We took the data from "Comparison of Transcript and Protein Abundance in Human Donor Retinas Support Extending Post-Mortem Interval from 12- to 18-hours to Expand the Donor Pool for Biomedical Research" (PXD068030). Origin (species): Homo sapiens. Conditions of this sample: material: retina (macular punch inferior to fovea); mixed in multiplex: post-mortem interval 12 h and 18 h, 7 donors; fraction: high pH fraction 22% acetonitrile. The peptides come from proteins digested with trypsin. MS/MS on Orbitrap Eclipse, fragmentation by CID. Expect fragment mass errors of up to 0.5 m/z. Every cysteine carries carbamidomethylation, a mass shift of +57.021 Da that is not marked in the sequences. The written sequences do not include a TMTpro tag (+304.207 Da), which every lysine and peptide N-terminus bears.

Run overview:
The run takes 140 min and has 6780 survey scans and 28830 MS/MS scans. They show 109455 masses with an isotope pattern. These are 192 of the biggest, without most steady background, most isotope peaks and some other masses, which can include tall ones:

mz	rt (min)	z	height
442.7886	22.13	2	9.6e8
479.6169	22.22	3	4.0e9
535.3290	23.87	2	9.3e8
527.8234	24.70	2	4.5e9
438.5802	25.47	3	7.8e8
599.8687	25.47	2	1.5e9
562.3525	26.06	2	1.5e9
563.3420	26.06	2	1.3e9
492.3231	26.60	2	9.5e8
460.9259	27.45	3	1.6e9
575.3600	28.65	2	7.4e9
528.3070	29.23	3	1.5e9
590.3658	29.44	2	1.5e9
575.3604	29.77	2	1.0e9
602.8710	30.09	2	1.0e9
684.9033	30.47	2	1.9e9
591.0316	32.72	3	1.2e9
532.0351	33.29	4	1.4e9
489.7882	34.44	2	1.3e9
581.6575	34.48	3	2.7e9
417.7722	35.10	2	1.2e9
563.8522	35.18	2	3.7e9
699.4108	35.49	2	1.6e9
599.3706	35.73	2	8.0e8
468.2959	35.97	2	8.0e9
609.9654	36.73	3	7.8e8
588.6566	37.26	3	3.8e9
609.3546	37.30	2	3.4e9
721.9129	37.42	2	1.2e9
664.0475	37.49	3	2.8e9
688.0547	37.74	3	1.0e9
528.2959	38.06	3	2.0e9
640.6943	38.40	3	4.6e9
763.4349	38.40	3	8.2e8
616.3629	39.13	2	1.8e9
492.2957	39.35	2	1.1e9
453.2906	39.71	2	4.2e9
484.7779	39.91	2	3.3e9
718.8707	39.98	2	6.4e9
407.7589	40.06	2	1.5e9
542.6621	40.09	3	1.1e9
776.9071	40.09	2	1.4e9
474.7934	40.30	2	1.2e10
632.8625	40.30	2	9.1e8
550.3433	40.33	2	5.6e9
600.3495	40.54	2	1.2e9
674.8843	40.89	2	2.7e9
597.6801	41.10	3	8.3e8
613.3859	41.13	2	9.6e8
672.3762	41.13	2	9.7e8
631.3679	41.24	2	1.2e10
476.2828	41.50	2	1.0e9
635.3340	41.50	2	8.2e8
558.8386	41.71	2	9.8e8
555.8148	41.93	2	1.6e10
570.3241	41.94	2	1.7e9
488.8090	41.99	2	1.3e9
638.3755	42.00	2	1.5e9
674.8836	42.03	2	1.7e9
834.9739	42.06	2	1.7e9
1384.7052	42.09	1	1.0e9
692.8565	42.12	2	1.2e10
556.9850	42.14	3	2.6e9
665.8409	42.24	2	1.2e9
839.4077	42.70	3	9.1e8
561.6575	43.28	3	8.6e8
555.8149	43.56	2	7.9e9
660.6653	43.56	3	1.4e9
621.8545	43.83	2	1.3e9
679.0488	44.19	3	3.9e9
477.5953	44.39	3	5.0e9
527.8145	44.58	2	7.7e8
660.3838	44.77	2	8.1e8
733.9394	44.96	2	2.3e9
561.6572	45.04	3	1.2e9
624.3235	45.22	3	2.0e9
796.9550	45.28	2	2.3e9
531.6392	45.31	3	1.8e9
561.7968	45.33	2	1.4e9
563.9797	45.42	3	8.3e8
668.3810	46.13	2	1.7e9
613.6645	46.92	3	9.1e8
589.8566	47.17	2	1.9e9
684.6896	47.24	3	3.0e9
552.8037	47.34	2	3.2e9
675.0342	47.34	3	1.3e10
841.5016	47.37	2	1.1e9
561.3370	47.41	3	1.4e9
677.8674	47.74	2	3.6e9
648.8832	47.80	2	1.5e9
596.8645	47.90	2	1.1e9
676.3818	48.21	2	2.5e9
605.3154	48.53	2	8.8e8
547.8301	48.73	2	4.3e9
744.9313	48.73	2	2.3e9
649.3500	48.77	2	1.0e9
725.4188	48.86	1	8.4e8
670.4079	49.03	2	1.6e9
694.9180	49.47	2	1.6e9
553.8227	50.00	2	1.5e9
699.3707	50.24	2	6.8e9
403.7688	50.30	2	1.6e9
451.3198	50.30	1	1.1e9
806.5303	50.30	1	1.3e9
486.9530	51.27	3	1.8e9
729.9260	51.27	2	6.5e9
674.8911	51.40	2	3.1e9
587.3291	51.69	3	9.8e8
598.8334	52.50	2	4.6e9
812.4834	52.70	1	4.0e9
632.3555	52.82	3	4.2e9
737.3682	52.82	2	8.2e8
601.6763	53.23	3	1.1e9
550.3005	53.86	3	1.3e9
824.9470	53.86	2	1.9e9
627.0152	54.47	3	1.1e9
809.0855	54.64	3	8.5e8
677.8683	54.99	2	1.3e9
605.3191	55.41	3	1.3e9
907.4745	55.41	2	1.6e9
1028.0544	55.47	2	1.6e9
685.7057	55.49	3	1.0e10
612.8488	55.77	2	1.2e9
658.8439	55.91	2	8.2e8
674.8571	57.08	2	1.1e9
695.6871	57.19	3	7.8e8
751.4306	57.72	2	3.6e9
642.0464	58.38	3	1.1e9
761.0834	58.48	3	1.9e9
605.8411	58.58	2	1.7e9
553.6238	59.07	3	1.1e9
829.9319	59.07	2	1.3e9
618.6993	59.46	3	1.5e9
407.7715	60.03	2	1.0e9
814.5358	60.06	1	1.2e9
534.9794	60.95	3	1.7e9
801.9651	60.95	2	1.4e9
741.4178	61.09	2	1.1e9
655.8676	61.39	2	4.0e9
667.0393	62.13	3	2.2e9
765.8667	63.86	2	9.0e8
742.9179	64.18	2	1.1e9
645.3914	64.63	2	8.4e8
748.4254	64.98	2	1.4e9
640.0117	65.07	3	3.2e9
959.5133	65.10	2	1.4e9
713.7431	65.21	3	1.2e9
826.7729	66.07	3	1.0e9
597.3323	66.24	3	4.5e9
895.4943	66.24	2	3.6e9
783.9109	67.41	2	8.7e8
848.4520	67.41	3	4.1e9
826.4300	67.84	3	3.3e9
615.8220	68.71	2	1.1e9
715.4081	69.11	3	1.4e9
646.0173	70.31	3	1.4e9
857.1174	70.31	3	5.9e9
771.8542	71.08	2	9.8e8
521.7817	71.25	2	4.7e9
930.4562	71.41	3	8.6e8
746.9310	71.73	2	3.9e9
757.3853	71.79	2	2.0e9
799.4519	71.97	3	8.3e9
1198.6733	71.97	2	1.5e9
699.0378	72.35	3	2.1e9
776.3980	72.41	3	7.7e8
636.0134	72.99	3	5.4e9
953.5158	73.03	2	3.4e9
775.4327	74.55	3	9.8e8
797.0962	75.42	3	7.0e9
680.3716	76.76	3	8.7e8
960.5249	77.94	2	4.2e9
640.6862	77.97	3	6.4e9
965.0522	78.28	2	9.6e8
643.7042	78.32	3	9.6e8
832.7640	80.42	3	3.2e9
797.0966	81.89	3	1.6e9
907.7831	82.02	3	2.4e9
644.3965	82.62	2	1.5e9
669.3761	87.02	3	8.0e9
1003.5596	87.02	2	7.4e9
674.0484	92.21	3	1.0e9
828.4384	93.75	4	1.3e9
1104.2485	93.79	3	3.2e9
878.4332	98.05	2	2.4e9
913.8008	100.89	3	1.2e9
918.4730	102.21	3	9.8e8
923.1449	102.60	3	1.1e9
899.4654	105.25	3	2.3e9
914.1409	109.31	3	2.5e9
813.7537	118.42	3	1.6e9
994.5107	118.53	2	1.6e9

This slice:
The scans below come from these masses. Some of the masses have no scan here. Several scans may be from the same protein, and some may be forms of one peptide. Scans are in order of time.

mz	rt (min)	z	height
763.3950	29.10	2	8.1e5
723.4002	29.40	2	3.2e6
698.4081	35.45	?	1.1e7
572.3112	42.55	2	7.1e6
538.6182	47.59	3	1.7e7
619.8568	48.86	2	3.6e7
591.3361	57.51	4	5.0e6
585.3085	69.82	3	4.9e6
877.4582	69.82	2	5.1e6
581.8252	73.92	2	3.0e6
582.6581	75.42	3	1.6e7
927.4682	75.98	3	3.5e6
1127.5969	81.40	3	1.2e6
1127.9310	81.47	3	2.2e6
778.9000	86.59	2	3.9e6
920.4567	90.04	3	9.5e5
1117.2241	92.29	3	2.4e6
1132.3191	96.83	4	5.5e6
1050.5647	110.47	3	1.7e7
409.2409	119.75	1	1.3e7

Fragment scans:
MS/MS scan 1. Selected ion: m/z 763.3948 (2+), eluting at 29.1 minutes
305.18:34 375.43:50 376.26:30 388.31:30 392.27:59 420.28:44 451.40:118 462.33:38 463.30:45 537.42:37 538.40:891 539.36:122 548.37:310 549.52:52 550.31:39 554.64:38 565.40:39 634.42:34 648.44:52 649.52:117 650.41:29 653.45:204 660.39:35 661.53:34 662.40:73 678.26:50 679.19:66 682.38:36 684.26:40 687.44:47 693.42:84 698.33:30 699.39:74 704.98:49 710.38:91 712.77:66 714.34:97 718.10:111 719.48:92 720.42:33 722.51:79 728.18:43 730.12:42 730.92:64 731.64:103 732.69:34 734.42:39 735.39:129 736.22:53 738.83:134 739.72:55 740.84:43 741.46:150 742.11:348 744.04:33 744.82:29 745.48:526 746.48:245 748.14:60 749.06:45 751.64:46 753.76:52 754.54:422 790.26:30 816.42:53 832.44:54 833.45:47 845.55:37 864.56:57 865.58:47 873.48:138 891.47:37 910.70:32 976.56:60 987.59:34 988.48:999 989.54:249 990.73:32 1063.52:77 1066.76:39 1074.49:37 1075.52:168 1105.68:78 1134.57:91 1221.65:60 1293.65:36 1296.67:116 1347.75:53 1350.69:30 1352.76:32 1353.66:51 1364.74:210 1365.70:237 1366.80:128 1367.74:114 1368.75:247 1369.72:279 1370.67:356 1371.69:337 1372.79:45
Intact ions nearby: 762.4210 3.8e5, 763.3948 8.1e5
Fragment ions:
- 451.40: y1
- 538.40: y2
- 653.45: y3
- 816.42: y4
- 976.56: y5
- 1063.52: y6
- 1134.57: y7
- 392.27: b1
- 463.30: b2
- 710.38: b4
- 873.48: b5
- 988.48: b6
- 1075.52: b7
- 682.38: a4
- 754.54: precursor-H2O++
- 539.36: y2 isotope
- 989.54: b6 isotope
Ranked matches:
#1 SASCYN[+0.9840]SK, probability 99%
Protein: Trimethyllysine dioxygenase, mitochondrial (TMLHE, Q9NVH6)

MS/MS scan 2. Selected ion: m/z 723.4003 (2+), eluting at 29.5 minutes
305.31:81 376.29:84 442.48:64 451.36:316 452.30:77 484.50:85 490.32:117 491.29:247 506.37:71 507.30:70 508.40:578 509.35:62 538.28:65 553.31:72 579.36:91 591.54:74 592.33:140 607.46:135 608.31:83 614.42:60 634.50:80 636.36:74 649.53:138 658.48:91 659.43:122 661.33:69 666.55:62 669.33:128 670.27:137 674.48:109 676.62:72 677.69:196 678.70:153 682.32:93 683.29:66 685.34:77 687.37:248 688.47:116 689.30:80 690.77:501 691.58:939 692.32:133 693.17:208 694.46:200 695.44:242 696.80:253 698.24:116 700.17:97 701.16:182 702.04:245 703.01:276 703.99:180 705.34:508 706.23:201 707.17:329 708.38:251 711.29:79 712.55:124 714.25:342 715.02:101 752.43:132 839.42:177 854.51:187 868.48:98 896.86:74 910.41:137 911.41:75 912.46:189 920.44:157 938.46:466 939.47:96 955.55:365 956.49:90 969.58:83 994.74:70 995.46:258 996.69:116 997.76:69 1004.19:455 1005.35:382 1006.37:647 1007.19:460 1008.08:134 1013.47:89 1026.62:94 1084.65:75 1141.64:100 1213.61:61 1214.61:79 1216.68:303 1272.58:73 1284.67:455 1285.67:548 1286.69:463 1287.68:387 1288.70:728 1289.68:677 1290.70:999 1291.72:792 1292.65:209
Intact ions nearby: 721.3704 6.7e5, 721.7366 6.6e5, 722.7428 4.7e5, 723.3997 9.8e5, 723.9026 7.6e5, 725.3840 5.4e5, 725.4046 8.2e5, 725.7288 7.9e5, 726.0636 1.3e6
Fragment ions:
- 451.36: y1
- 508.40: y2
- 607.46: y3
- 694.46: y4
- 854.51: y5
- 955.55: y6
- 1084.65: y7
- 491.29: b2
- 592.33: b3
- 752.43: b4
- 839.42: b5
- 938.46: b6
- 995.46: b7
- 490.32: y2-H2O
- 920.44: b6-H2O
- 714.25: precursor-H2O++
- 452.30: y1 isotope
- 509.35: y2 isotope
- 939.47: b6 isotope
- 956.49: y6 isotope
Ranked matches:
#1 GETCSVGK, probability 90%
Protein: Tigger transposable element-derived protein 4 (TIGD4, Q8IY51)

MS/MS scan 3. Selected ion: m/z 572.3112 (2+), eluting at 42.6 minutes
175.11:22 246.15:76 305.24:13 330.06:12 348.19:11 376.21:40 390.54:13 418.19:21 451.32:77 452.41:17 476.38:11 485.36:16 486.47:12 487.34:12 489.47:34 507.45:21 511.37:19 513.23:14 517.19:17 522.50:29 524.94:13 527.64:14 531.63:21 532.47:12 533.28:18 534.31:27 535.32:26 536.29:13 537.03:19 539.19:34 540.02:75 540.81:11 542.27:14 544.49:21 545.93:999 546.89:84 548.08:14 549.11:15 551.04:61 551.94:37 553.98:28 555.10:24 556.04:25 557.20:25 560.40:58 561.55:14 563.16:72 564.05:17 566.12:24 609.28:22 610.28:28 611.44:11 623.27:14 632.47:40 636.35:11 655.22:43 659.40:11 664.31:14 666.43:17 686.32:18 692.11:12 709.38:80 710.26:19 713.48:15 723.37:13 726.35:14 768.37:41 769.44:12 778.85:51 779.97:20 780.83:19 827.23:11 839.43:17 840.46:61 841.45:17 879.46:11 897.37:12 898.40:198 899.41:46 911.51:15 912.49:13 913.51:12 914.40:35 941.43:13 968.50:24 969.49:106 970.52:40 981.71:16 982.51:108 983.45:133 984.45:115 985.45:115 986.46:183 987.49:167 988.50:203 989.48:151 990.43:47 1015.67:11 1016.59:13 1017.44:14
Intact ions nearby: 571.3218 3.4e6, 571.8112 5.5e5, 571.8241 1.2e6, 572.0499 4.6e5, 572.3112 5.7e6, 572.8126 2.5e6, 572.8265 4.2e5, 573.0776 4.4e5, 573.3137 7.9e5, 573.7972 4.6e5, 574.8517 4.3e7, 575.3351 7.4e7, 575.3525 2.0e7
Fragment ions:
- 175.11: y1
- 655.22: y5
- 768.37: y6
- 376.21: b1
- 709.38: b4
- 840.46: b5
- 969.49: b6
- 418.19: y3-NH3
- 710.26: b4 isotope
- 769.44: y6 isotope
- 841.45: b5 isotope
- 970.52: b6 isotope
Ranked matches:
#1 ALGYMER, probability 65%
Protein: General transcription factor 3C polypeptide 3 (GTF3C3, Q9Y5Q9), if the peptide is right

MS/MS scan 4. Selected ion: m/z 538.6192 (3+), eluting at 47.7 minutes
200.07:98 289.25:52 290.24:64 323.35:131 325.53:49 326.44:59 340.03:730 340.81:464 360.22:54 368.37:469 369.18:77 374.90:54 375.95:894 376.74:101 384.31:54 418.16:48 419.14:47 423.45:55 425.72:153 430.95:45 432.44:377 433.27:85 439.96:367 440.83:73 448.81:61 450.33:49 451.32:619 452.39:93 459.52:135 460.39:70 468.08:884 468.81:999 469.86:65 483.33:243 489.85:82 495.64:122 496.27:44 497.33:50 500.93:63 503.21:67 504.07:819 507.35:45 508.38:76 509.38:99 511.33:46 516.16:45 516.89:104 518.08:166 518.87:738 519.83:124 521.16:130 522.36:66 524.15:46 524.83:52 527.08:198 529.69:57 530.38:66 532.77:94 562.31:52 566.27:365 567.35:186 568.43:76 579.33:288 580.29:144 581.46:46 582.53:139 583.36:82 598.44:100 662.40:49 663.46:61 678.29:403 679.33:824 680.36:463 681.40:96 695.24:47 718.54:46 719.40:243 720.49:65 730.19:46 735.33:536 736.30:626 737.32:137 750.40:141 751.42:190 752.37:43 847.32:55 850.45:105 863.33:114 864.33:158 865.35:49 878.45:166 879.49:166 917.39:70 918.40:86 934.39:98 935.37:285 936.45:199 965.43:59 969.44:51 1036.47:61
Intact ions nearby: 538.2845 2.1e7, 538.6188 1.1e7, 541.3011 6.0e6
Fragment ions:
- 289.25: y2
- 418.16: y3
- 678.29: y5
- 340.03: y5++
- 735.33: y6
- 368.37: y6++
- 863.33: y7
- 432.44: y7++
- 934.39: y8
- 566.27: b2
- 679.33: b3
- 750.40: b4
- 878.45: b5
- 439.96: b5++
- 935.37: b6
- 516.89: b7++
- 598.44: b8++
- 468.08: b6++ or y8++
- 680.36: b3 isotope
- 936.45: b6 isotope
Ranked matches:
#1 NFIAQGPYENR picked at isotope +1, probability 90%
Protein: V-type proton ATPase subunit B, brain isoform (ATP6V1B2, P21281)

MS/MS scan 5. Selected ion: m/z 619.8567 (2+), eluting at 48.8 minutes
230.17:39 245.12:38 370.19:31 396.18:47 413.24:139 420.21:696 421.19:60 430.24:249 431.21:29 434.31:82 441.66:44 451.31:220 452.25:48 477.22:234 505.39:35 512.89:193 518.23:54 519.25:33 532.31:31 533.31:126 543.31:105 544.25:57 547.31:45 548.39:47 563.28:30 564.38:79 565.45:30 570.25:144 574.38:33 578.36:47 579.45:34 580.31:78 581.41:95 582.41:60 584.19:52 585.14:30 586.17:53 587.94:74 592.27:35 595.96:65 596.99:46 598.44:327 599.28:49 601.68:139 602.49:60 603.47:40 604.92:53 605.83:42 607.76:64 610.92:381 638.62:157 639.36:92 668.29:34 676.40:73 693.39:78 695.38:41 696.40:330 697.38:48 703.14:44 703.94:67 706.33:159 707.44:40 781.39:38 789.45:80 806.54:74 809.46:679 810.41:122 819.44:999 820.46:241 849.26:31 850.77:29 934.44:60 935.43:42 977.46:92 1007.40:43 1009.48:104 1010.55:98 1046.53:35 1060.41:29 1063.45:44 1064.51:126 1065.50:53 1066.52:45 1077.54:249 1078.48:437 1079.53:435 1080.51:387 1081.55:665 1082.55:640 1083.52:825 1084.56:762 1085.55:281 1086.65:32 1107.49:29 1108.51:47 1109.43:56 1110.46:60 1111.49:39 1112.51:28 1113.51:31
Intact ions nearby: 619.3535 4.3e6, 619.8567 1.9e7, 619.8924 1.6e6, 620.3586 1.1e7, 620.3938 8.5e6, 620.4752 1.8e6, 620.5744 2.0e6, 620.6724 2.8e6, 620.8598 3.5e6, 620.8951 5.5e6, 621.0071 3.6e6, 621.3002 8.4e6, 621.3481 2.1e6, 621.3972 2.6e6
Fragment ions:
- 430.24: y4
- 543.31: y5
- 706.33: y6
- 819.44: y7
- 420.21: b1
- 533.31: b2
- 696.40: b3
- 809.46: b4
- 977.46: b6
- 1064.51: b7
- 245.12: y2-NH3
- 413.24: y4-NH3
- 1046.53: b7-H2O
- 505.39: a2
- 668.29: a3
- 610.92: precursor-H2O++
- 421.19: b1 isotope
- 431.21: y4 isotope
- 697.38: b3 isotope
- 707.44: y6 isotope
- 810.41: b4 isotope
- 820.46: y7 isotope
- 1065.50: b7 isotope
Ranked matches:
#1 DLYLPASR, probability 99%
Protein: Retinol dehydrogenase 8 (RDH8, Q9NYR8)

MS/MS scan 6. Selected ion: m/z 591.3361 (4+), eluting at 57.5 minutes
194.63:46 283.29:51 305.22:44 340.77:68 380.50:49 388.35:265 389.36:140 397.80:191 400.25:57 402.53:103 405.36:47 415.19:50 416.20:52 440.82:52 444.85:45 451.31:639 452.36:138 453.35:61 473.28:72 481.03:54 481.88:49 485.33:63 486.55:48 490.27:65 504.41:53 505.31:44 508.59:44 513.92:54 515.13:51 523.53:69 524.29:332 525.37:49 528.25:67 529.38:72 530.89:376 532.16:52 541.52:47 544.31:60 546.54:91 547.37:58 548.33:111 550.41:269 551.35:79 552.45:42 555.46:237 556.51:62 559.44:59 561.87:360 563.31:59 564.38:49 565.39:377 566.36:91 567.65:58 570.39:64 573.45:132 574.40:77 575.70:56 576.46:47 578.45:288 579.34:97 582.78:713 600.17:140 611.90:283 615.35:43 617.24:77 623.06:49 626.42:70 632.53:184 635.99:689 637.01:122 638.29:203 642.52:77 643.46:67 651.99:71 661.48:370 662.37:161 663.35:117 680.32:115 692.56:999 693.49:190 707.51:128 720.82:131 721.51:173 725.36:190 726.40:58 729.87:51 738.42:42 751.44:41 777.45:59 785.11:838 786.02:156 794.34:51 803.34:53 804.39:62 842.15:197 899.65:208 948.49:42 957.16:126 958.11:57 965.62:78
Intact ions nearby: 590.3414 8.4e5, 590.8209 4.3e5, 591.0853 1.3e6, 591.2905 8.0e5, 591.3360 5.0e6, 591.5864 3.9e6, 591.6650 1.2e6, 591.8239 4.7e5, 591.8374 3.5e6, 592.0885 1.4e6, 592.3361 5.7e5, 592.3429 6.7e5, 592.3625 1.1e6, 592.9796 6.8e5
Fragment ions:
- 451.31: y1
- 565.39: y2
- 680.32: y3
- 397.80: y4++
- 530.89: b6++
- 635.99: b8++
- 692.56: b9++
- 785.11: b11++
- 899.65: b13++
- 548.33: y2-NH3
- 720.82: b10++ or y10-H2O++
- 842.15: b12++ or y12-H2O++
- 452.36: y1 isotope
- 566.36: y2 isotope
Ranked matches:
#1 DLEIERPILGQNDNK, probability 99%
Protein: Protein NDRG3 (NDRG3, Q9UGV2)

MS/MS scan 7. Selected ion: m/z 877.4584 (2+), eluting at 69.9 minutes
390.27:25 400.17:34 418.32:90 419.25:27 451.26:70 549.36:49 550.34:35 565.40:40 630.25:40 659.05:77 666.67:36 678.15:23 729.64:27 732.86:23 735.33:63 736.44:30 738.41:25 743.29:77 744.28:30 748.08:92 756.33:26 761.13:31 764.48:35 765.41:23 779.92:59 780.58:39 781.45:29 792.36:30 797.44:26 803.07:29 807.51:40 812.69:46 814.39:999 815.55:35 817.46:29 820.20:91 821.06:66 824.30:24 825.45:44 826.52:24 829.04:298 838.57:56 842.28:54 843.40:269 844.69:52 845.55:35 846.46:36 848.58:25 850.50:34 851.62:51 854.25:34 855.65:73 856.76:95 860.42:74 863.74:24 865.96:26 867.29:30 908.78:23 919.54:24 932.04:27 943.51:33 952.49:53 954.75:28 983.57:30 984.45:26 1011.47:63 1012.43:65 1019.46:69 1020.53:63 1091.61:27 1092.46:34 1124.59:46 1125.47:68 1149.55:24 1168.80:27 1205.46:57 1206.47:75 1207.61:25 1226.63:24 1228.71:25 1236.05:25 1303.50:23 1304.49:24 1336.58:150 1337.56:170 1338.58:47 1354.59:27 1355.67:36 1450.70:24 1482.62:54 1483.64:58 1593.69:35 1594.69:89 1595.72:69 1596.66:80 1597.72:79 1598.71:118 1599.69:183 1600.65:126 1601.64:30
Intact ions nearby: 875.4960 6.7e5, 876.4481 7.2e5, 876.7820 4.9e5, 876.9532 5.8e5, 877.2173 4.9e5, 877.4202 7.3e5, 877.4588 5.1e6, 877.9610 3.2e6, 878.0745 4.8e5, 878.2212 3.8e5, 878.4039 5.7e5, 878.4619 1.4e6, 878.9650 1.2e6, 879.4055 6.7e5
Fragment ions:
- 400.17: y3
- 630.25: y5
- 743.29: y6
- 1019.46: y8
- 1205.46: y10
- 1336.58: y11
- 418.32: b1
- 549.36: b2
- 735.33: b4
- 1011.47: b6
- 1124.59: b7
- 1354.59: b9
- 1482.62: b10
- 390.27: a1
- 419.25: b1 isotope
- 736.44: b4 isotope
- 744.28: y6 isotope
- 1483.64: b10 isotope
Ranked matches:
#1 IMGEFEITEQPR, probability 90%
Protein: Protein OSCP1 (OSCP1, Q8WVF1)

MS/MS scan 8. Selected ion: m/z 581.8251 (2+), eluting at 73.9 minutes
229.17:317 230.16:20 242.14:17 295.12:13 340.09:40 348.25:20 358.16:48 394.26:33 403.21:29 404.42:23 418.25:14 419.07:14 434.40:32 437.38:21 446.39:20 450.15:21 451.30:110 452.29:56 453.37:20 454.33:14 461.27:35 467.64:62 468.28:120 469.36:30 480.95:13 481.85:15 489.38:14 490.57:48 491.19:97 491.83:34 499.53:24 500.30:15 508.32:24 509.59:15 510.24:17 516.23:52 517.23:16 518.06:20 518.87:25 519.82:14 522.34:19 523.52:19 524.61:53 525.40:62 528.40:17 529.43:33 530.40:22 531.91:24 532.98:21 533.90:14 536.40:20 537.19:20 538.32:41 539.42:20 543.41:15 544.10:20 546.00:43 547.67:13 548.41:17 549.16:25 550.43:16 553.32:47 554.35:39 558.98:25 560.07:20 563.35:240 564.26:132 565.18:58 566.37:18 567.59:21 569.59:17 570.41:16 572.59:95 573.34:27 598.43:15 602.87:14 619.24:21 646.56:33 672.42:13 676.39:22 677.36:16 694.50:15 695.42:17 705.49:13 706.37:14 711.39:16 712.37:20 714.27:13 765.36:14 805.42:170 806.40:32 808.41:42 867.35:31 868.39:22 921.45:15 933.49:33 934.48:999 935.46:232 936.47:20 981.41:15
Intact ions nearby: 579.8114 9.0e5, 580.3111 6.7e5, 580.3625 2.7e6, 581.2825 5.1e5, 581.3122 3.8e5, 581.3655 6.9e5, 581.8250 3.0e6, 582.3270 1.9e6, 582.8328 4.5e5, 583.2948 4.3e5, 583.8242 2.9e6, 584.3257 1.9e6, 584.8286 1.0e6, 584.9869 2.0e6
Fragment ions:
- 229.17: y2
- 358.16: y3
- 491.19: b1
- 619.24: b2
- 805.42: b4
- 934.48: b5
- 572.59: precursor-H2O++
- 806.40: b4 isotope
- 935.46: b5 isotope
Ranked matches:
#1 WQSVEPL, probability 85%
Protein: Thioredoxin-related transmembrane protein 4 (TMX4, Q9H1E5)

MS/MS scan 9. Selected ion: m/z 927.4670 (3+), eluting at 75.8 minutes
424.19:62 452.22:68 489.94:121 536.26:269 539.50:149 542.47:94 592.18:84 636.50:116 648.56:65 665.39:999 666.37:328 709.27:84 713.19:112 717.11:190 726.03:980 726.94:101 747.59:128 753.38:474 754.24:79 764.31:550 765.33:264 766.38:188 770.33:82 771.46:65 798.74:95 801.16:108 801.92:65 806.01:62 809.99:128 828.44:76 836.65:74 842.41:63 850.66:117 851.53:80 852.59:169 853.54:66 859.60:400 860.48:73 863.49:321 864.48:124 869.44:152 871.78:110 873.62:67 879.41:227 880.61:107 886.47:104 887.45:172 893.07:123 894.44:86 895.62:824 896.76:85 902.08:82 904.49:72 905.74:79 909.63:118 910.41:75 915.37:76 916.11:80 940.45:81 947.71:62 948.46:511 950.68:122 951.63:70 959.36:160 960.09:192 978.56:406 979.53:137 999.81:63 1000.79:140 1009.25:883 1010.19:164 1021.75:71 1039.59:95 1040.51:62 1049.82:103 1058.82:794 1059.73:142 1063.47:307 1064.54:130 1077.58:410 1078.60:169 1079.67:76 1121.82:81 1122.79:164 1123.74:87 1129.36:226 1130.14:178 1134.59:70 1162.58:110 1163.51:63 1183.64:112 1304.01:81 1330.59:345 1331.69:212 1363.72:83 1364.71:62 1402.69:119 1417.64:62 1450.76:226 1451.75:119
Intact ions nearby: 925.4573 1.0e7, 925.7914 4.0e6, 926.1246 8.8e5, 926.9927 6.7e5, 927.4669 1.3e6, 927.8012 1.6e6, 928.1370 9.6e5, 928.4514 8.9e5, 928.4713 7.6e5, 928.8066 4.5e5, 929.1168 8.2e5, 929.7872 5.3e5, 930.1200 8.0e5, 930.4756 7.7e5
Fragment ions:
- 536.26: y4
- 665.39: y5
- 764.31: y6
- 863.49: y7
- 1063.47: y9
- 1162.58: y10
- 1330.59: y12
- 1417.64: y13
- 709.27: y13++
- 852.59: y16++
- 902.08: y17++
- 879.41: b5
- 978.56: b6
- 1077.58: b7
- 1134.59: b8
- 1363.72: b10
- 1450.76: b11
- 726.03: b11++
- 809.99: b13++
- 859.60: b14++
- 1009.25: b17++
- 1058.82: b18++
- 850.66: b14-H2O++
- 666.37: y5 isotope
- 765.33: y6 isotope
- 864.48: y7 isotope
- 979.53: b6 isotope
- 1078.60: b7 isotope
- 1163.51: y10 isotope
- 1331.69: y12 isotope
- 1364.71: b10 isotope
- 1451.75: b11 isotope
Ranked matches:
#1 CSTLLVVGDNSPAVEAVVECNSR, probability 99%
Protein: Protein NDRG3 (NDRG3, Q9UGV2)

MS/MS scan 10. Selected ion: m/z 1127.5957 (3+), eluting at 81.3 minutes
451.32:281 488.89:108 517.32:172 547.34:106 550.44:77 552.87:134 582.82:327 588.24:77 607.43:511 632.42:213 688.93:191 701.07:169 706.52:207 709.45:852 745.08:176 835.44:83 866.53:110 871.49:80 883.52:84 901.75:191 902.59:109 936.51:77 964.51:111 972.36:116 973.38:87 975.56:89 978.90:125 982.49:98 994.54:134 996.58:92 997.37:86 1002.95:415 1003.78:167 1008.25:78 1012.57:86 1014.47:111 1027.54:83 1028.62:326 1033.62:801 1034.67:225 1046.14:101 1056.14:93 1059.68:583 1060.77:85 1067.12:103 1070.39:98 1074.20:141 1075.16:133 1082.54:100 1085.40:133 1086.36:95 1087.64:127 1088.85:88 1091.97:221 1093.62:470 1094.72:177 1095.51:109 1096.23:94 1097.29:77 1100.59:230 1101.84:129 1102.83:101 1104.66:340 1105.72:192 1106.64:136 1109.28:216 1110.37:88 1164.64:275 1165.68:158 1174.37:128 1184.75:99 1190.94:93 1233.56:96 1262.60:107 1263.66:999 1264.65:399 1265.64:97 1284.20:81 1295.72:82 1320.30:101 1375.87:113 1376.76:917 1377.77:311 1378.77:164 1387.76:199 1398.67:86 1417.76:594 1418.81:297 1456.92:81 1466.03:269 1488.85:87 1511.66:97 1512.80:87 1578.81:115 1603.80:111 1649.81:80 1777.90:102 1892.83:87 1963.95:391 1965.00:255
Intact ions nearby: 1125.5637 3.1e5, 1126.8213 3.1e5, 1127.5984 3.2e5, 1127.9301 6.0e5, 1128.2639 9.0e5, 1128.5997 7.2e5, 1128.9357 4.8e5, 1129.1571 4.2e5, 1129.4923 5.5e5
Fragment ions:
- 451.32: y1
- 550.44: y2
- 607.43: y3
- 706.52: y4
- 835.44: y5
- 1033.62: y7
- 1104.66: y8
- 552.87: y8++
- 1233.56: y9
- 1417.76: y11
- 709.45: y11++
- 1488.85: y12
- 745.08: y12++
- 1603.80: y13
- 866.53: y14++
- 1002.95: y17++
- 1059.68: y18++
- 1109.28: y19++
- 1375.87: y24++
- 994.54: b7
- 1093.62: b8
- 1164.64: b9
- 582.82: b9++
- 1263.66: b10
- 1376.76: b11
- 1578.81: b13
- 1649.81: b14
- 1777.90: b15
- 1963.95: b17
- 982.49: b17++
- 1387.76: b25++
- 1466.03: b27++
- 1087.64: y8-NH3
- 1456.92: b27-H2O++
- 1034.67: y7 isotope
- 1094.72: b8 isotope
- 1105.72: y8 isotope
- 1165.68: b9 isotope
- 1264.65: b10 isotope
- 1377.77: b11 isotope
- 1418.81: y11 isotope
- 1965.00: b17 isotope
Ranked matches:
#1 GDGPYSLVAVIN[+0.9840]SAQDAPSEAPTEVGVK, probability 90%
Protein: Contactin-1 (CNTN1, Q12860)

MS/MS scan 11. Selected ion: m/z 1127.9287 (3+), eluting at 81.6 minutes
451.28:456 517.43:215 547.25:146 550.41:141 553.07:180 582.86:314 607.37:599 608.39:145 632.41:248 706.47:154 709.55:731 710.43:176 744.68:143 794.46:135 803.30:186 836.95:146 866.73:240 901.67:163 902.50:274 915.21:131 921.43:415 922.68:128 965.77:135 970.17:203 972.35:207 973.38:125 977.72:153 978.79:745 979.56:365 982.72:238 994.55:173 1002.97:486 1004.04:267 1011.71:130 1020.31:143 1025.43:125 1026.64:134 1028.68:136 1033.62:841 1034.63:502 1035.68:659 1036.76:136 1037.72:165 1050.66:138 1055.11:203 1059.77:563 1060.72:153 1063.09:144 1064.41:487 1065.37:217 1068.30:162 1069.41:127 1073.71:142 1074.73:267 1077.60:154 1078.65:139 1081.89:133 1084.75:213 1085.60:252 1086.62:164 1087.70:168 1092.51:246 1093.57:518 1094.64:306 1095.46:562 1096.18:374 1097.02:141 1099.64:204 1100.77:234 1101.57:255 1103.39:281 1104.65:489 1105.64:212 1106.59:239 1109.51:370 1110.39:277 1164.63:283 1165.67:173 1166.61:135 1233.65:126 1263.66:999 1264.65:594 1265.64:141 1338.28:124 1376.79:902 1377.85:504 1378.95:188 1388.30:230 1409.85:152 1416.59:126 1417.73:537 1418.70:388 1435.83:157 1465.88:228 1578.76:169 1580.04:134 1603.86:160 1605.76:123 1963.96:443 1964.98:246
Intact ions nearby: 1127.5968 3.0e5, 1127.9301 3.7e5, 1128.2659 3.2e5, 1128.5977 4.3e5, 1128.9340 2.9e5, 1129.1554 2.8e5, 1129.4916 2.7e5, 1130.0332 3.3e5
Fragment ions:
- 451.28: y1
- 550.41: y2
- 607.37: y3
- 706.47: y4
- 1033.62: y7
- 517.43: y7++
- 1104.65: y8
- 1233.65: y9
- 1417.73: y11
- 709.55: y11++
- 1603.86: y13
- 866.73: y14++
- 1002.97: y17++
- 1059.77: y18++
- 1109.51: y19++
- 794.46: b5
- 994.55: b7
- 1093.57: b8
- 1164.63: b9
- 1263.66: b10
- 1376.79: b11
- 1578.76: b13
- 1963.96: b17
- 982.72: b17++
- 1074.73: b19++
- 1338.28: b24++
- 1465.88: b27++
- 1050.66: y18-H2O++
- 608.39: y3 isotope
- 1034.63: y7 isotope
- 1094.64: b8 isotope
- 1105.64: y8 isotope
- 1165.67: b9 isotope
- 1264.65: b10 isotope
- 1377.85: b11 isotope
- 1418.70: y11 isotope
- 1964.98: b17 isotope
Ranked matches:
#1 GDGPYSLVAVIN[+0.9840]SAQDAPSEAPTEVGVK picked at isotope +1, probability 65%
#2 GDGPYSLVAVINSAQ[+0.9840]DAPSEAPTEVGVK picked at isotope +1, probability 25%
Protein: Contactin-1 (CNTN1, Q12860)

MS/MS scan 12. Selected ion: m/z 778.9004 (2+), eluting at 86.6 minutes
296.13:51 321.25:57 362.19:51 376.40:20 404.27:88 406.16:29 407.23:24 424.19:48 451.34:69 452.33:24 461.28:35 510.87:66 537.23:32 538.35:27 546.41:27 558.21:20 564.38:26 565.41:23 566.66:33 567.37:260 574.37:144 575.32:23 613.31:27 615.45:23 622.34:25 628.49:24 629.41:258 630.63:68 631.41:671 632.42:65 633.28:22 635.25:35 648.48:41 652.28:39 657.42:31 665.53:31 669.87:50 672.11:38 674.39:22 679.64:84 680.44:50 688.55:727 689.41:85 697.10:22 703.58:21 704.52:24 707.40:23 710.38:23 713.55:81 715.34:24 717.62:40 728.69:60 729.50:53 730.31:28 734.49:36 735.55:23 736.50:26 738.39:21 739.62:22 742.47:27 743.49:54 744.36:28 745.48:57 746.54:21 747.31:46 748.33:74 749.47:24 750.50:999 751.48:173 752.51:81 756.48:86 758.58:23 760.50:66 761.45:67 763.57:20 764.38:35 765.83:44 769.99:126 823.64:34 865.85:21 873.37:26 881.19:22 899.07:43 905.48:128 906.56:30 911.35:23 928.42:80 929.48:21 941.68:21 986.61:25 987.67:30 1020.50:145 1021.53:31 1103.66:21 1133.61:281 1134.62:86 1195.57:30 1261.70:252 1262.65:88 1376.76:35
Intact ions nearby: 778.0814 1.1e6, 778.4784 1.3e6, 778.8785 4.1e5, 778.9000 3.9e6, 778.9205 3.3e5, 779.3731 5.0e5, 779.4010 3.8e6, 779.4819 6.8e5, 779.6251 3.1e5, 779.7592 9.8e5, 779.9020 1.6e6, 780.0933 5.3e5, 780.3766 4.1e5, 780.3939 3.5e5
Fragment ions:
- 296.13: y2
- 424.19: y3
- 537.23: y4
- 652.28: y5
- 928.42: y7
- 1195.57: y10
- 362.19: b1
- 629.41: b4
- 905.48: b6
- 1020.50: b7
- 1133.61: b8
- 1261.70: b9
- 406.16: y3-H2O
- 635.25: y5-NH3
- 911.35: y7-NH3
- 769.99: precursor-H2O++
- 906.56: b6 isotope
- 929.48: y7 isotope
- 1021.53: b7 isotope
- 1134.62: b8 isotope
- 1262.65: b9 isotope
Ranked matches:
#1 GPGIFEDLQNY, probability 99%
Protein: Thioredoxin-related transmembrane protein 4 (TMX4, Q9H1E5)

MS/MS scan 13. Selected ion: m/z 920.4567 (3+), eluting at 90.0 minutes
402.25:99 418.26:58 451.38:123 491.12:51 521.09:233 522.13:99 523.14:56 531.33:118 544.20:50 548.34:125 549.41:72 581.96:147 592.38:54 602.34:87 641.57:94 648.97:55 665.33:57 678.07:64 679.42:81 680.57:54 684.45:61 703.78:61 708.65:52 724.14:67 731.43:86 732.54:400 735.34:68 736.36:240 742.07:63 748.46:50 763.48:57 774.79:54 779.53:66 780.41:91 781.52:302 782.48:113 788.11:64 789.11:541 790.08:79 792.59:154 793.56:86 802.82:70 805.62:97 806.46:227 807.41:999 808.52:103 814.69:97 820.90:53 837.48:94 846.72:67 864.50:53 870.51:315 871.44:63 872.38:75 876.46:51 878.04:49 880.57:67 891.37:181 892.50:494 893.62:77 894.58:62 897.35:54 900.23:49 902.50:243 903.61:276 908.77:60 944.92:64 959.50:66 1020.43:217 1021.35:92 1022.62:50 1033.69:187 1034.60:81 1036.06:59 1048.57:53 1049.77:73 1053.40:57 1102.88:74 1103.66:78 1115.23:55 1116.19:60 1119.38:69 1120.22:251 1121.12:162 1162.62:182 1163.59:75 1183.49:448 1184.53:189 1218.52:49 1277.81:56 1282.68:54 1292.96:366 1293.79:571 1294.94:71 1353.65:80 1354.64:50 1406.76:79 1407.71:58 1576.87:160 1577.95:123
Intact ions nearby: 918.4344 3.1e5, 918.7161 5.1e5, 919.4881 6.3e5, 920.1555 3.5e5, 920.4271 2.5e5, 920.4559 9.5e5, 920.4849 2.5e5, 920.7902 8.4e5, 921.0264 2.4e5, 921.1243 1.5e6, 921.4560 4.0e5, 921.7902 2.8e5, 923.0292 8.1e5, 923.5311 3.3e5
Fragment ions:
- 402.25: y3
- 531.33: y4
- 602.34: y5
- 731.43: y6
- 891.37: y7
- 1020.43: y8
- 1183.49: y9
- 648.97: y10++
- 1353.65: y11
- 742.07: y12++
- 418.26: b1
- 679.42: b3
- 792.59: b4
- 1033.69: b6
- 1162.62: b7
- 581.96: b7++
- 1277.81: b8
- 1406.76: b9
- 732.54: b10++
- 1576.87: b11
- 789.11: b11++
- 870.51: b12++
- 1115.23: b16++
- 1292.96: b19++
- 902.50: b5-H2O
- 903.61: b5-NH3
- 892.50: a5
- 780.41: b11-H2O++ or b11-NH3++
- 793.56: b4 isotope
- 1021.35: y8 isotope
- 1034.60: b6 isotope
- 1163.59: b7 isotope
- 1184.53: y9 isotope
- 1354.64: y11 isotope
- 1407.71: b9 isotope
- 1577.95: b11 isotope
Ranked matches:
#1 IFNIQLEDEGIYECEAENIR, probability 99%
Protein: Contactin-1 (CNTN1, Q12860)

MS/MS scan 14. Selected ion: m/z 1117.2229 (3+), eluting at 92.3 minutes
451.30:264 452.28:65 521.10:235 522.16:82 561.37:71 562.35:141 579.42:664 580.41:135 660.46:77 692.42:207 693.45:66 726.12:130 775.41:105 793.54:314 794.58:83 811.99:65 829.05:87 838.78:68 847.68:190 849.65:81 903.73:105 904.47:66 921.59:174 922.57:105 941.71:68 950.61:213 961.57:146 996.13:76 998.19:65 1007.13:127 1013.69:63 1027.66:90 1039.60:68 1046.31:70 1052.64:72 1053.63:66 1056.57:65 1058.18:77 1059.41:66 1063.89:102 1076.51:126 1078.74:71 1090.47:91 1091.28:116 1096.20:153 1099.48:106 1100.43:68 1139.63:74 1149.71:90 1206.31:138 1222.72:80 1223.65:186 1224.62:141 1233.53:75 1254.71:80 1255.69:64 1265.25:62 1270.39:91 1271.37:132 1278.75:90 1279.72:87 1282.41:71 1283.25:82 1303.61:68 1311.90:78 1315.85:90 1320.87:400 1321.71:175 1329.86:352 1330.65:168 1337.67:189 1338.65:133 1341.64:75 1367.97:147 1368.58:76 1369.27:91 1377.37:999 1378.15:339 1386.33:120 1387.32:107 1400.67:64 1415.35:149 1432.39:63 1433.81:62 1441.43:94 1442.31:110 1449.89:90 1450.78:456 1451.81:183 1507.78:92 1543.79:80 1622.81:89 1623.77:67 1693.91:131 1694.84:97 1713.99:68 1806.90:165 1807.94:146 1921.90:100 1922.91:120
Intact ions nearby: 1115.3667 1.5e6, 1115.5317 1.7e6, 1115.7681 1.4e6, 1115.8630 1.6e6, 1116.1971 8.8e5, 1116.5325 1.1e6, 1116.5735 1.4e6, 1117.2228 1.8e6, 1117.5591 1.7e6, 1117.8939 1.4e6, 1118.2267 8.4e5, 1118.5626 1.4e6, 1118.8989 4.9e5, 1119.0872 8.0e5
Fragment ions:
- 451.30: y1
- 579.42: y2
- 692.42: y3
- 793.54: y4
- 921.59: y5
- 1052.64: y6
- 1139.63: y7
- 1254.71: y8
- 1341.64: y9
- 1543.79: y11
- 829.05: y12++
- 950.61: y15++
- 1007.13: y16++
- 660.46: b3
- 775.41: b4
- 961.57: b6
- 1076.51: b7
- 1223.65: b8
- 1337.67: b9
- 1450.78: b10
- 1507.78: b11
- 1622.81: b12
- 811.99: b12++
- 1693.91: b13
- 847.68: b13++
- 1806.90: b14
- 1921.90: b15
- 1149.71: b19++
- 1329.86: b22++
- 1386.33: b23++
- 561.37: y2-H2O
- 562.35: y2-NH3
- 998.19: y16-H2O++
- 1433.81: b10-NH3
- 996.13: b16-H2O++
- 1039.60: b17-H2O++
- 1206.31: b20-H2O++
- 1320.87: b22-H2O++
- 1377.37: b23-H2O++
- 1441.43: b24-H2O++
- 452.28: y1 isotope
- 580.41: y2 isotope
- 693.45: y3 isotope
- 794.58: y4 isotope
- 922.57: y5 isotope
- 1224.62: b8 isotope
- 1255.69: y8 isotope
- 1338.65: b9 isotope
- 1451.81: b10 isotope
- 1623.77: b12 isotope
- 1694.84: b13 isotope
- 1807.94: b14 isotope
- 1922.91: b15 isotope
Ranked matches:
#1 LLEDGEDFNLGDALDSSN[+0.9840]SMQTIQK, probability 98%
Protein: Keratin, type I cytoskeletal 18 (KRT18, P05783) (or a close relative)

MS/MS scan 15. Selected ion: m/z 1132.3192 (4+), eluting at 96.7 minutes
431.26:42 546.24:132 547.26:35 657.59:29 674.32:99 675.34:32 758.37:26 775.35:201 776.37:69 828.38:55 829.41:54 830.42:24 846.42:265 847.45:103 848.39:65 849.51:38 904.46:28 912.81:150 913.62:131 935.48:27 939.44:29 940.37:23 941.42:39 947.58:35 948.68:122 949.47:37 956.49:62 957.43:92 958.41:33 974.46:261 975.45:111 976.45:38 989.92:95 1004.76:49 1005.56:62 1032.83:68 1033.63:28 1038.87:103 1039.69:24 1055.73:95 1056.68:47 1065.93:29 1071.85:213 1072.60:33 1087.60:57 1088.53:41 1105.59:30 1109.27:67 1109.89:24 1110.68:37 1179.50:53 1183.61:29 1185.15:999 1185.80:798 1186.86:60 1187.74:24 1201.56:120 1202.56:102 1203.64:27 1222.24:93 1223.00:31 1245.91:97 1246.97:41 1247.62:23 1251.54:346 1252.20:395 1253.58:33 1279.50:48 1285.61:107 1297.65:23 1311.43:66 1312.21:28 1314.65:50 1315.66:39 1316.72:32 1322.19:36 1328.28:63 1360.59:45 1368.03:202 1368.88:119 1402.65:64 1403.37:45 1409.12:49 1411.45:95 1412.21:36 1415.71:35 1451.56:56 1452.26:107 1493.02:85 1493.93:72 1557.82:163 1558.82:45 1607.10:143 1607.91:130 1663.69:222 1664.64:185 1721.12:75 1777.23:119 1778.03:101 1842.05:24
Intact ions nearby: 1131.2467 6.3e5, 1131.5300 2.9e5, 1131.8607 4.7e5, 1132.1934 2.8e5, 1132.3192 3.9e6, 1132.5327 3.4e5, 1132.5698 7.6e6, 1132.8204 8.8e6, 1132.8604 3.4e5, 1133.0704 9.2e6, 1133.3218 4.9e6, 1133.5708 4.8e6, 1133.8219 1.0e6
Fragment ions:
- 431.26: y3
- 546.24: y4
- 674.32: y5
- 775.35: y6
- 846.42: y7
- 974.46: y8
- 1087.60: y9
- 1201.56: y10
- 1314.65: y11
- 1245.91: y32+++
- 948.68: b14++
- 1055.73: b16++
- 1368.03: b21++
- 1411.45: b22++
- 1493.02: b23++
- 1607.10: b25++
- 1663.69: b26++
- 1777.23: b28++
- 758.37: y6-NH3
- 828.38: y7-H2O
- 956.49: y8-H2O
- 957.43: y8-NH3
- 1183.61: y10-H2O
- 1297.65: y11-NH3
- 547.26: y4 isotope
- 675.34: y5 isotope
- 776.37: y6 isotope
- 847.45: y7 isotope
- 958.41: y8-NH3 isotope
- 975.45: y8 isotope
- 1088.53: y9 isotope
- 1202.56: y10 isotope
- 1315.66: y11 isotope
Ranked matches:
#1 LNLFTTDEEEEQAALTRPEELSYEVINIQATQDQQR, probability 90%
Protein: Protein OSCP1 (OSCP1, Q8WVF1)

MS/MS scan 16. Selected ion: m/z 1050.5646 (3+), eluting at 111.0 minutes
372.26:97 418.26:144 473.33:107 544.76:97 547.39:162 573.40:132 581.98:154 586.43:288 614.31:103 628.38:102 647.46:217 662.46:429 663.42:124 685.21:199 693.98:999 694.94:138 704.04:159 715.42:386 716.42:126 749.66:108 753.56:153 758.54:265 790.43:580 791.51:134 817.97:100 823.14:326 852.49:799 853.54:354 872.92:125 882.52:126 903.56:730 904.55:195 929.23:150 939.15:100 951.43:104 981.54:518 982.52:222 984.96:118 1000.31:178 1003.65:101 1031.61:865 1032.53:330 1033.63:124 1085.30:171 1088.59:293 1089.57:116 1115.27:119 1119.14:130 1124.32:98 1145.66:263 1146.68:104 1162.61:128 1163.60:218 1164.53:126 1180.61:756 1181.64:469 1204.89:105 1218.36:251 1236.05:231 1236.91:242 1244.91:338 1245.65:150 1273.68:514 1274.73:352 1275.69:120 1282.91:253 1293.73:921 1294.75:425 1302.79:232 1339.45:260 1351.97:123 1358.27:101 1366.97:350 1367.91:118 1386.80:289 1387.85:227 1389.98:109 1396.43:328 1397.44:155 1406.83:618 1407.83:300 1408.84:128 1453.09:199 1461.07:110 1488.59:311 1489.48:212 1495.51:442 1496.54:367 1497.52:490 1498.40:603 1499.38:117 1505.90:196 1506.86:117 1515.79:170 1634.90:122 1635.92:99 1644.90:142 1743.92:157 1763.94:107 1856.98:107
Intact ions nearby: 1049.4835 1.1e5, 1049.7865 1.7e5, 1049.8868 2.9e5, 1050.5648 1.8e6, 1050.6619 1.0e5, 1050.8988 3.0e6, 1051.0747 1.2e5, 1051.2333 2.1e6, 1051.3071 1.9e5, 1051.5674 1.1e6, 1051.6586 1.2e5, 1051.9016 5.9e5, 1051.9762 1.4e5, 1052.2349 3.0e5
Fragment ions:
- 473.33: y4
- 586.43: y5
- 715.42: y6
- 852.49: y7
- 981.54: y8
- 1180.61: y10
- 1293.73: y11
- 647.46: y11++
- 1406.83: y12
- 704.04: y12++
- 1505.90: y13
- 753.56: y13++
- 1634.90: y14
- 817.97: y14++
- 1763.94: y15
- 882.52: y15++
- 939.15: y16++
- 1124.32: y20++
- 1244.91: y22++
- 1366.97: y24++
- 418.26: b1
- 547.39: b2
- 662.46: b3
- 790.43: b4
- 903.56: b5
- 1088.59: b7
- 1145.66: b8
- 1273.68: b9
- 1386.80: b10
- 1515.79: b11
- 1644.90: b12
- 823.14: b12++
- 1743.92: b13
- 1856.98: b14
- 929.23: b14++
- 1085.30: b17++
- 1218.36: b19++
- 1282.91: b20++
- 1339.45: b21++
- 1396.43: b22++
- 1453.09: b23++
- 1488.59: b24++
- 1162.61: y10-H2O
- 1163.60: y10-NH3
- 1115.27: y20-H2O++
- 1031.61: b6 or y18++
- 663.42: b3 isotope
- 716.42: y6 isotope
- 791.51: b4 isotope
- 853.54: y7 isotope
- 904.55: b5 isotope
- 982.52: y8 isotope
- 1089.57: b7 isotope
- 1146.68: b8 isotope
- 1164.53: y10-NH3 isotope
- 1181.64: y10 isotope
- 1274.73: b9 isotope
- 1294.75: y11 isotope
- 1387.85: b10 isotope
- 1407.83: y12 isotope
- 1506.86: y13 isotope
- 1635.92: y14 isotope
Ranked matches:
#1 LEDQLQGGQLEEVILQAEHELNLAR, probability 99%
Protein: NADH dehydrogenase [ubiquinone] 1 alpha subcomplex subunit 5 (NDUFA5, Q16718)

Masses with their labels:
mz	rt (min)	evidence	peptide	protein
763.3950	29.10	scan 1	SASCYN[+0.9840]SK	TMLHE
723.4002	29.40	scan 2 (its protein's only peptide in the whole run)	GETCSVGK	TIGD4 (rests on one peptide)
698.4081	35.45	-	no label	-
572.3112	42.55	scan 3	ALGYMER (uncertain)	GTF3C3, if the peptide is right
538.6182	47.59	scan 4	NFIAQGPYENR picked at isotope +1	ATP6V1B2
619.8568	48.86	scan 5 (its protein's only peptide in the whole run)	DLYLPASR	RDH8 (rests on one peptide)
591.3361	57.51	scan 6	DLEIERPILGQNDNK	NDRG3
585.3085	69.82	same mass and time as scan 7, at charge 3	IMGEFEITEQPR	OSCP1
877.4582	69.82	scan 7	IMGEFEITEQPR	OSCP1
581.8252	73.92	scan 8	WQSVEPL	TMX4
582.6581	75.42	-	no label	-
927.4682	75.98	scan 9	CSTLLVVGDNSPAVEAVVECNSR	NDRG3
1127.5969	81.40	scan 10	GDGPYSLVAVIN[+0.9840]SAQDAPSEAPTEVGVK	CNTN1
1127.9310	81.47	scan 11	GDGPYSLVAVIN[+0.9840]SAQDAPSEAPTEVGVK picked at isotope +1 (uncertain)	CNTN1
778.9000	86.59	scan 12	GPGIFEDLQNY	TMX4
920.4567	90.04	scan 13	IFNIQLEDEGIYECEAENIR	CNTN1
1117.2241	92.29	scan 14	LLEDGEDFNLGDALDSSN[+0.9840]SMQTIQK	KRT18 (or a close relative)
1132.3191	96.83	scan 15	LNLFTTDEEEEQAALTRPEELSYEVINIQATQDQQR	OSCP1
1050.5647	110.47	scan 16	LEDQLQGGQLEEVILQAEHELNLAR	NDUFA5
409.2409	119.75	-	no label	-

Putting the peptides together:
- Scans 6 and 9: 2 peptides of Protein NDRG3 (NDRG3, Q9UGV2). These scans cover residues 234-248 and 254-276 of its 375 residues.
- Scans 7 and 15: 2 peptides of Protein OSCP1 (OSCP1, Q8WVF1). These scans cover residues 320-355 and 362-373 of its 389 residues.
- Scans 8 and 12: 2 peptides of Thioredoxin-related transmembrane protein 4 (TMX4, Q9H1E5). These scans cover residues 124-134 and 140-146 of its 349 residues.
- Scans 10, 11 and 13: 2 peptides of Contactin-1 (CNTN1, Q12860). These scans cover residues 297-316 and 791-818 of its 1018 residues.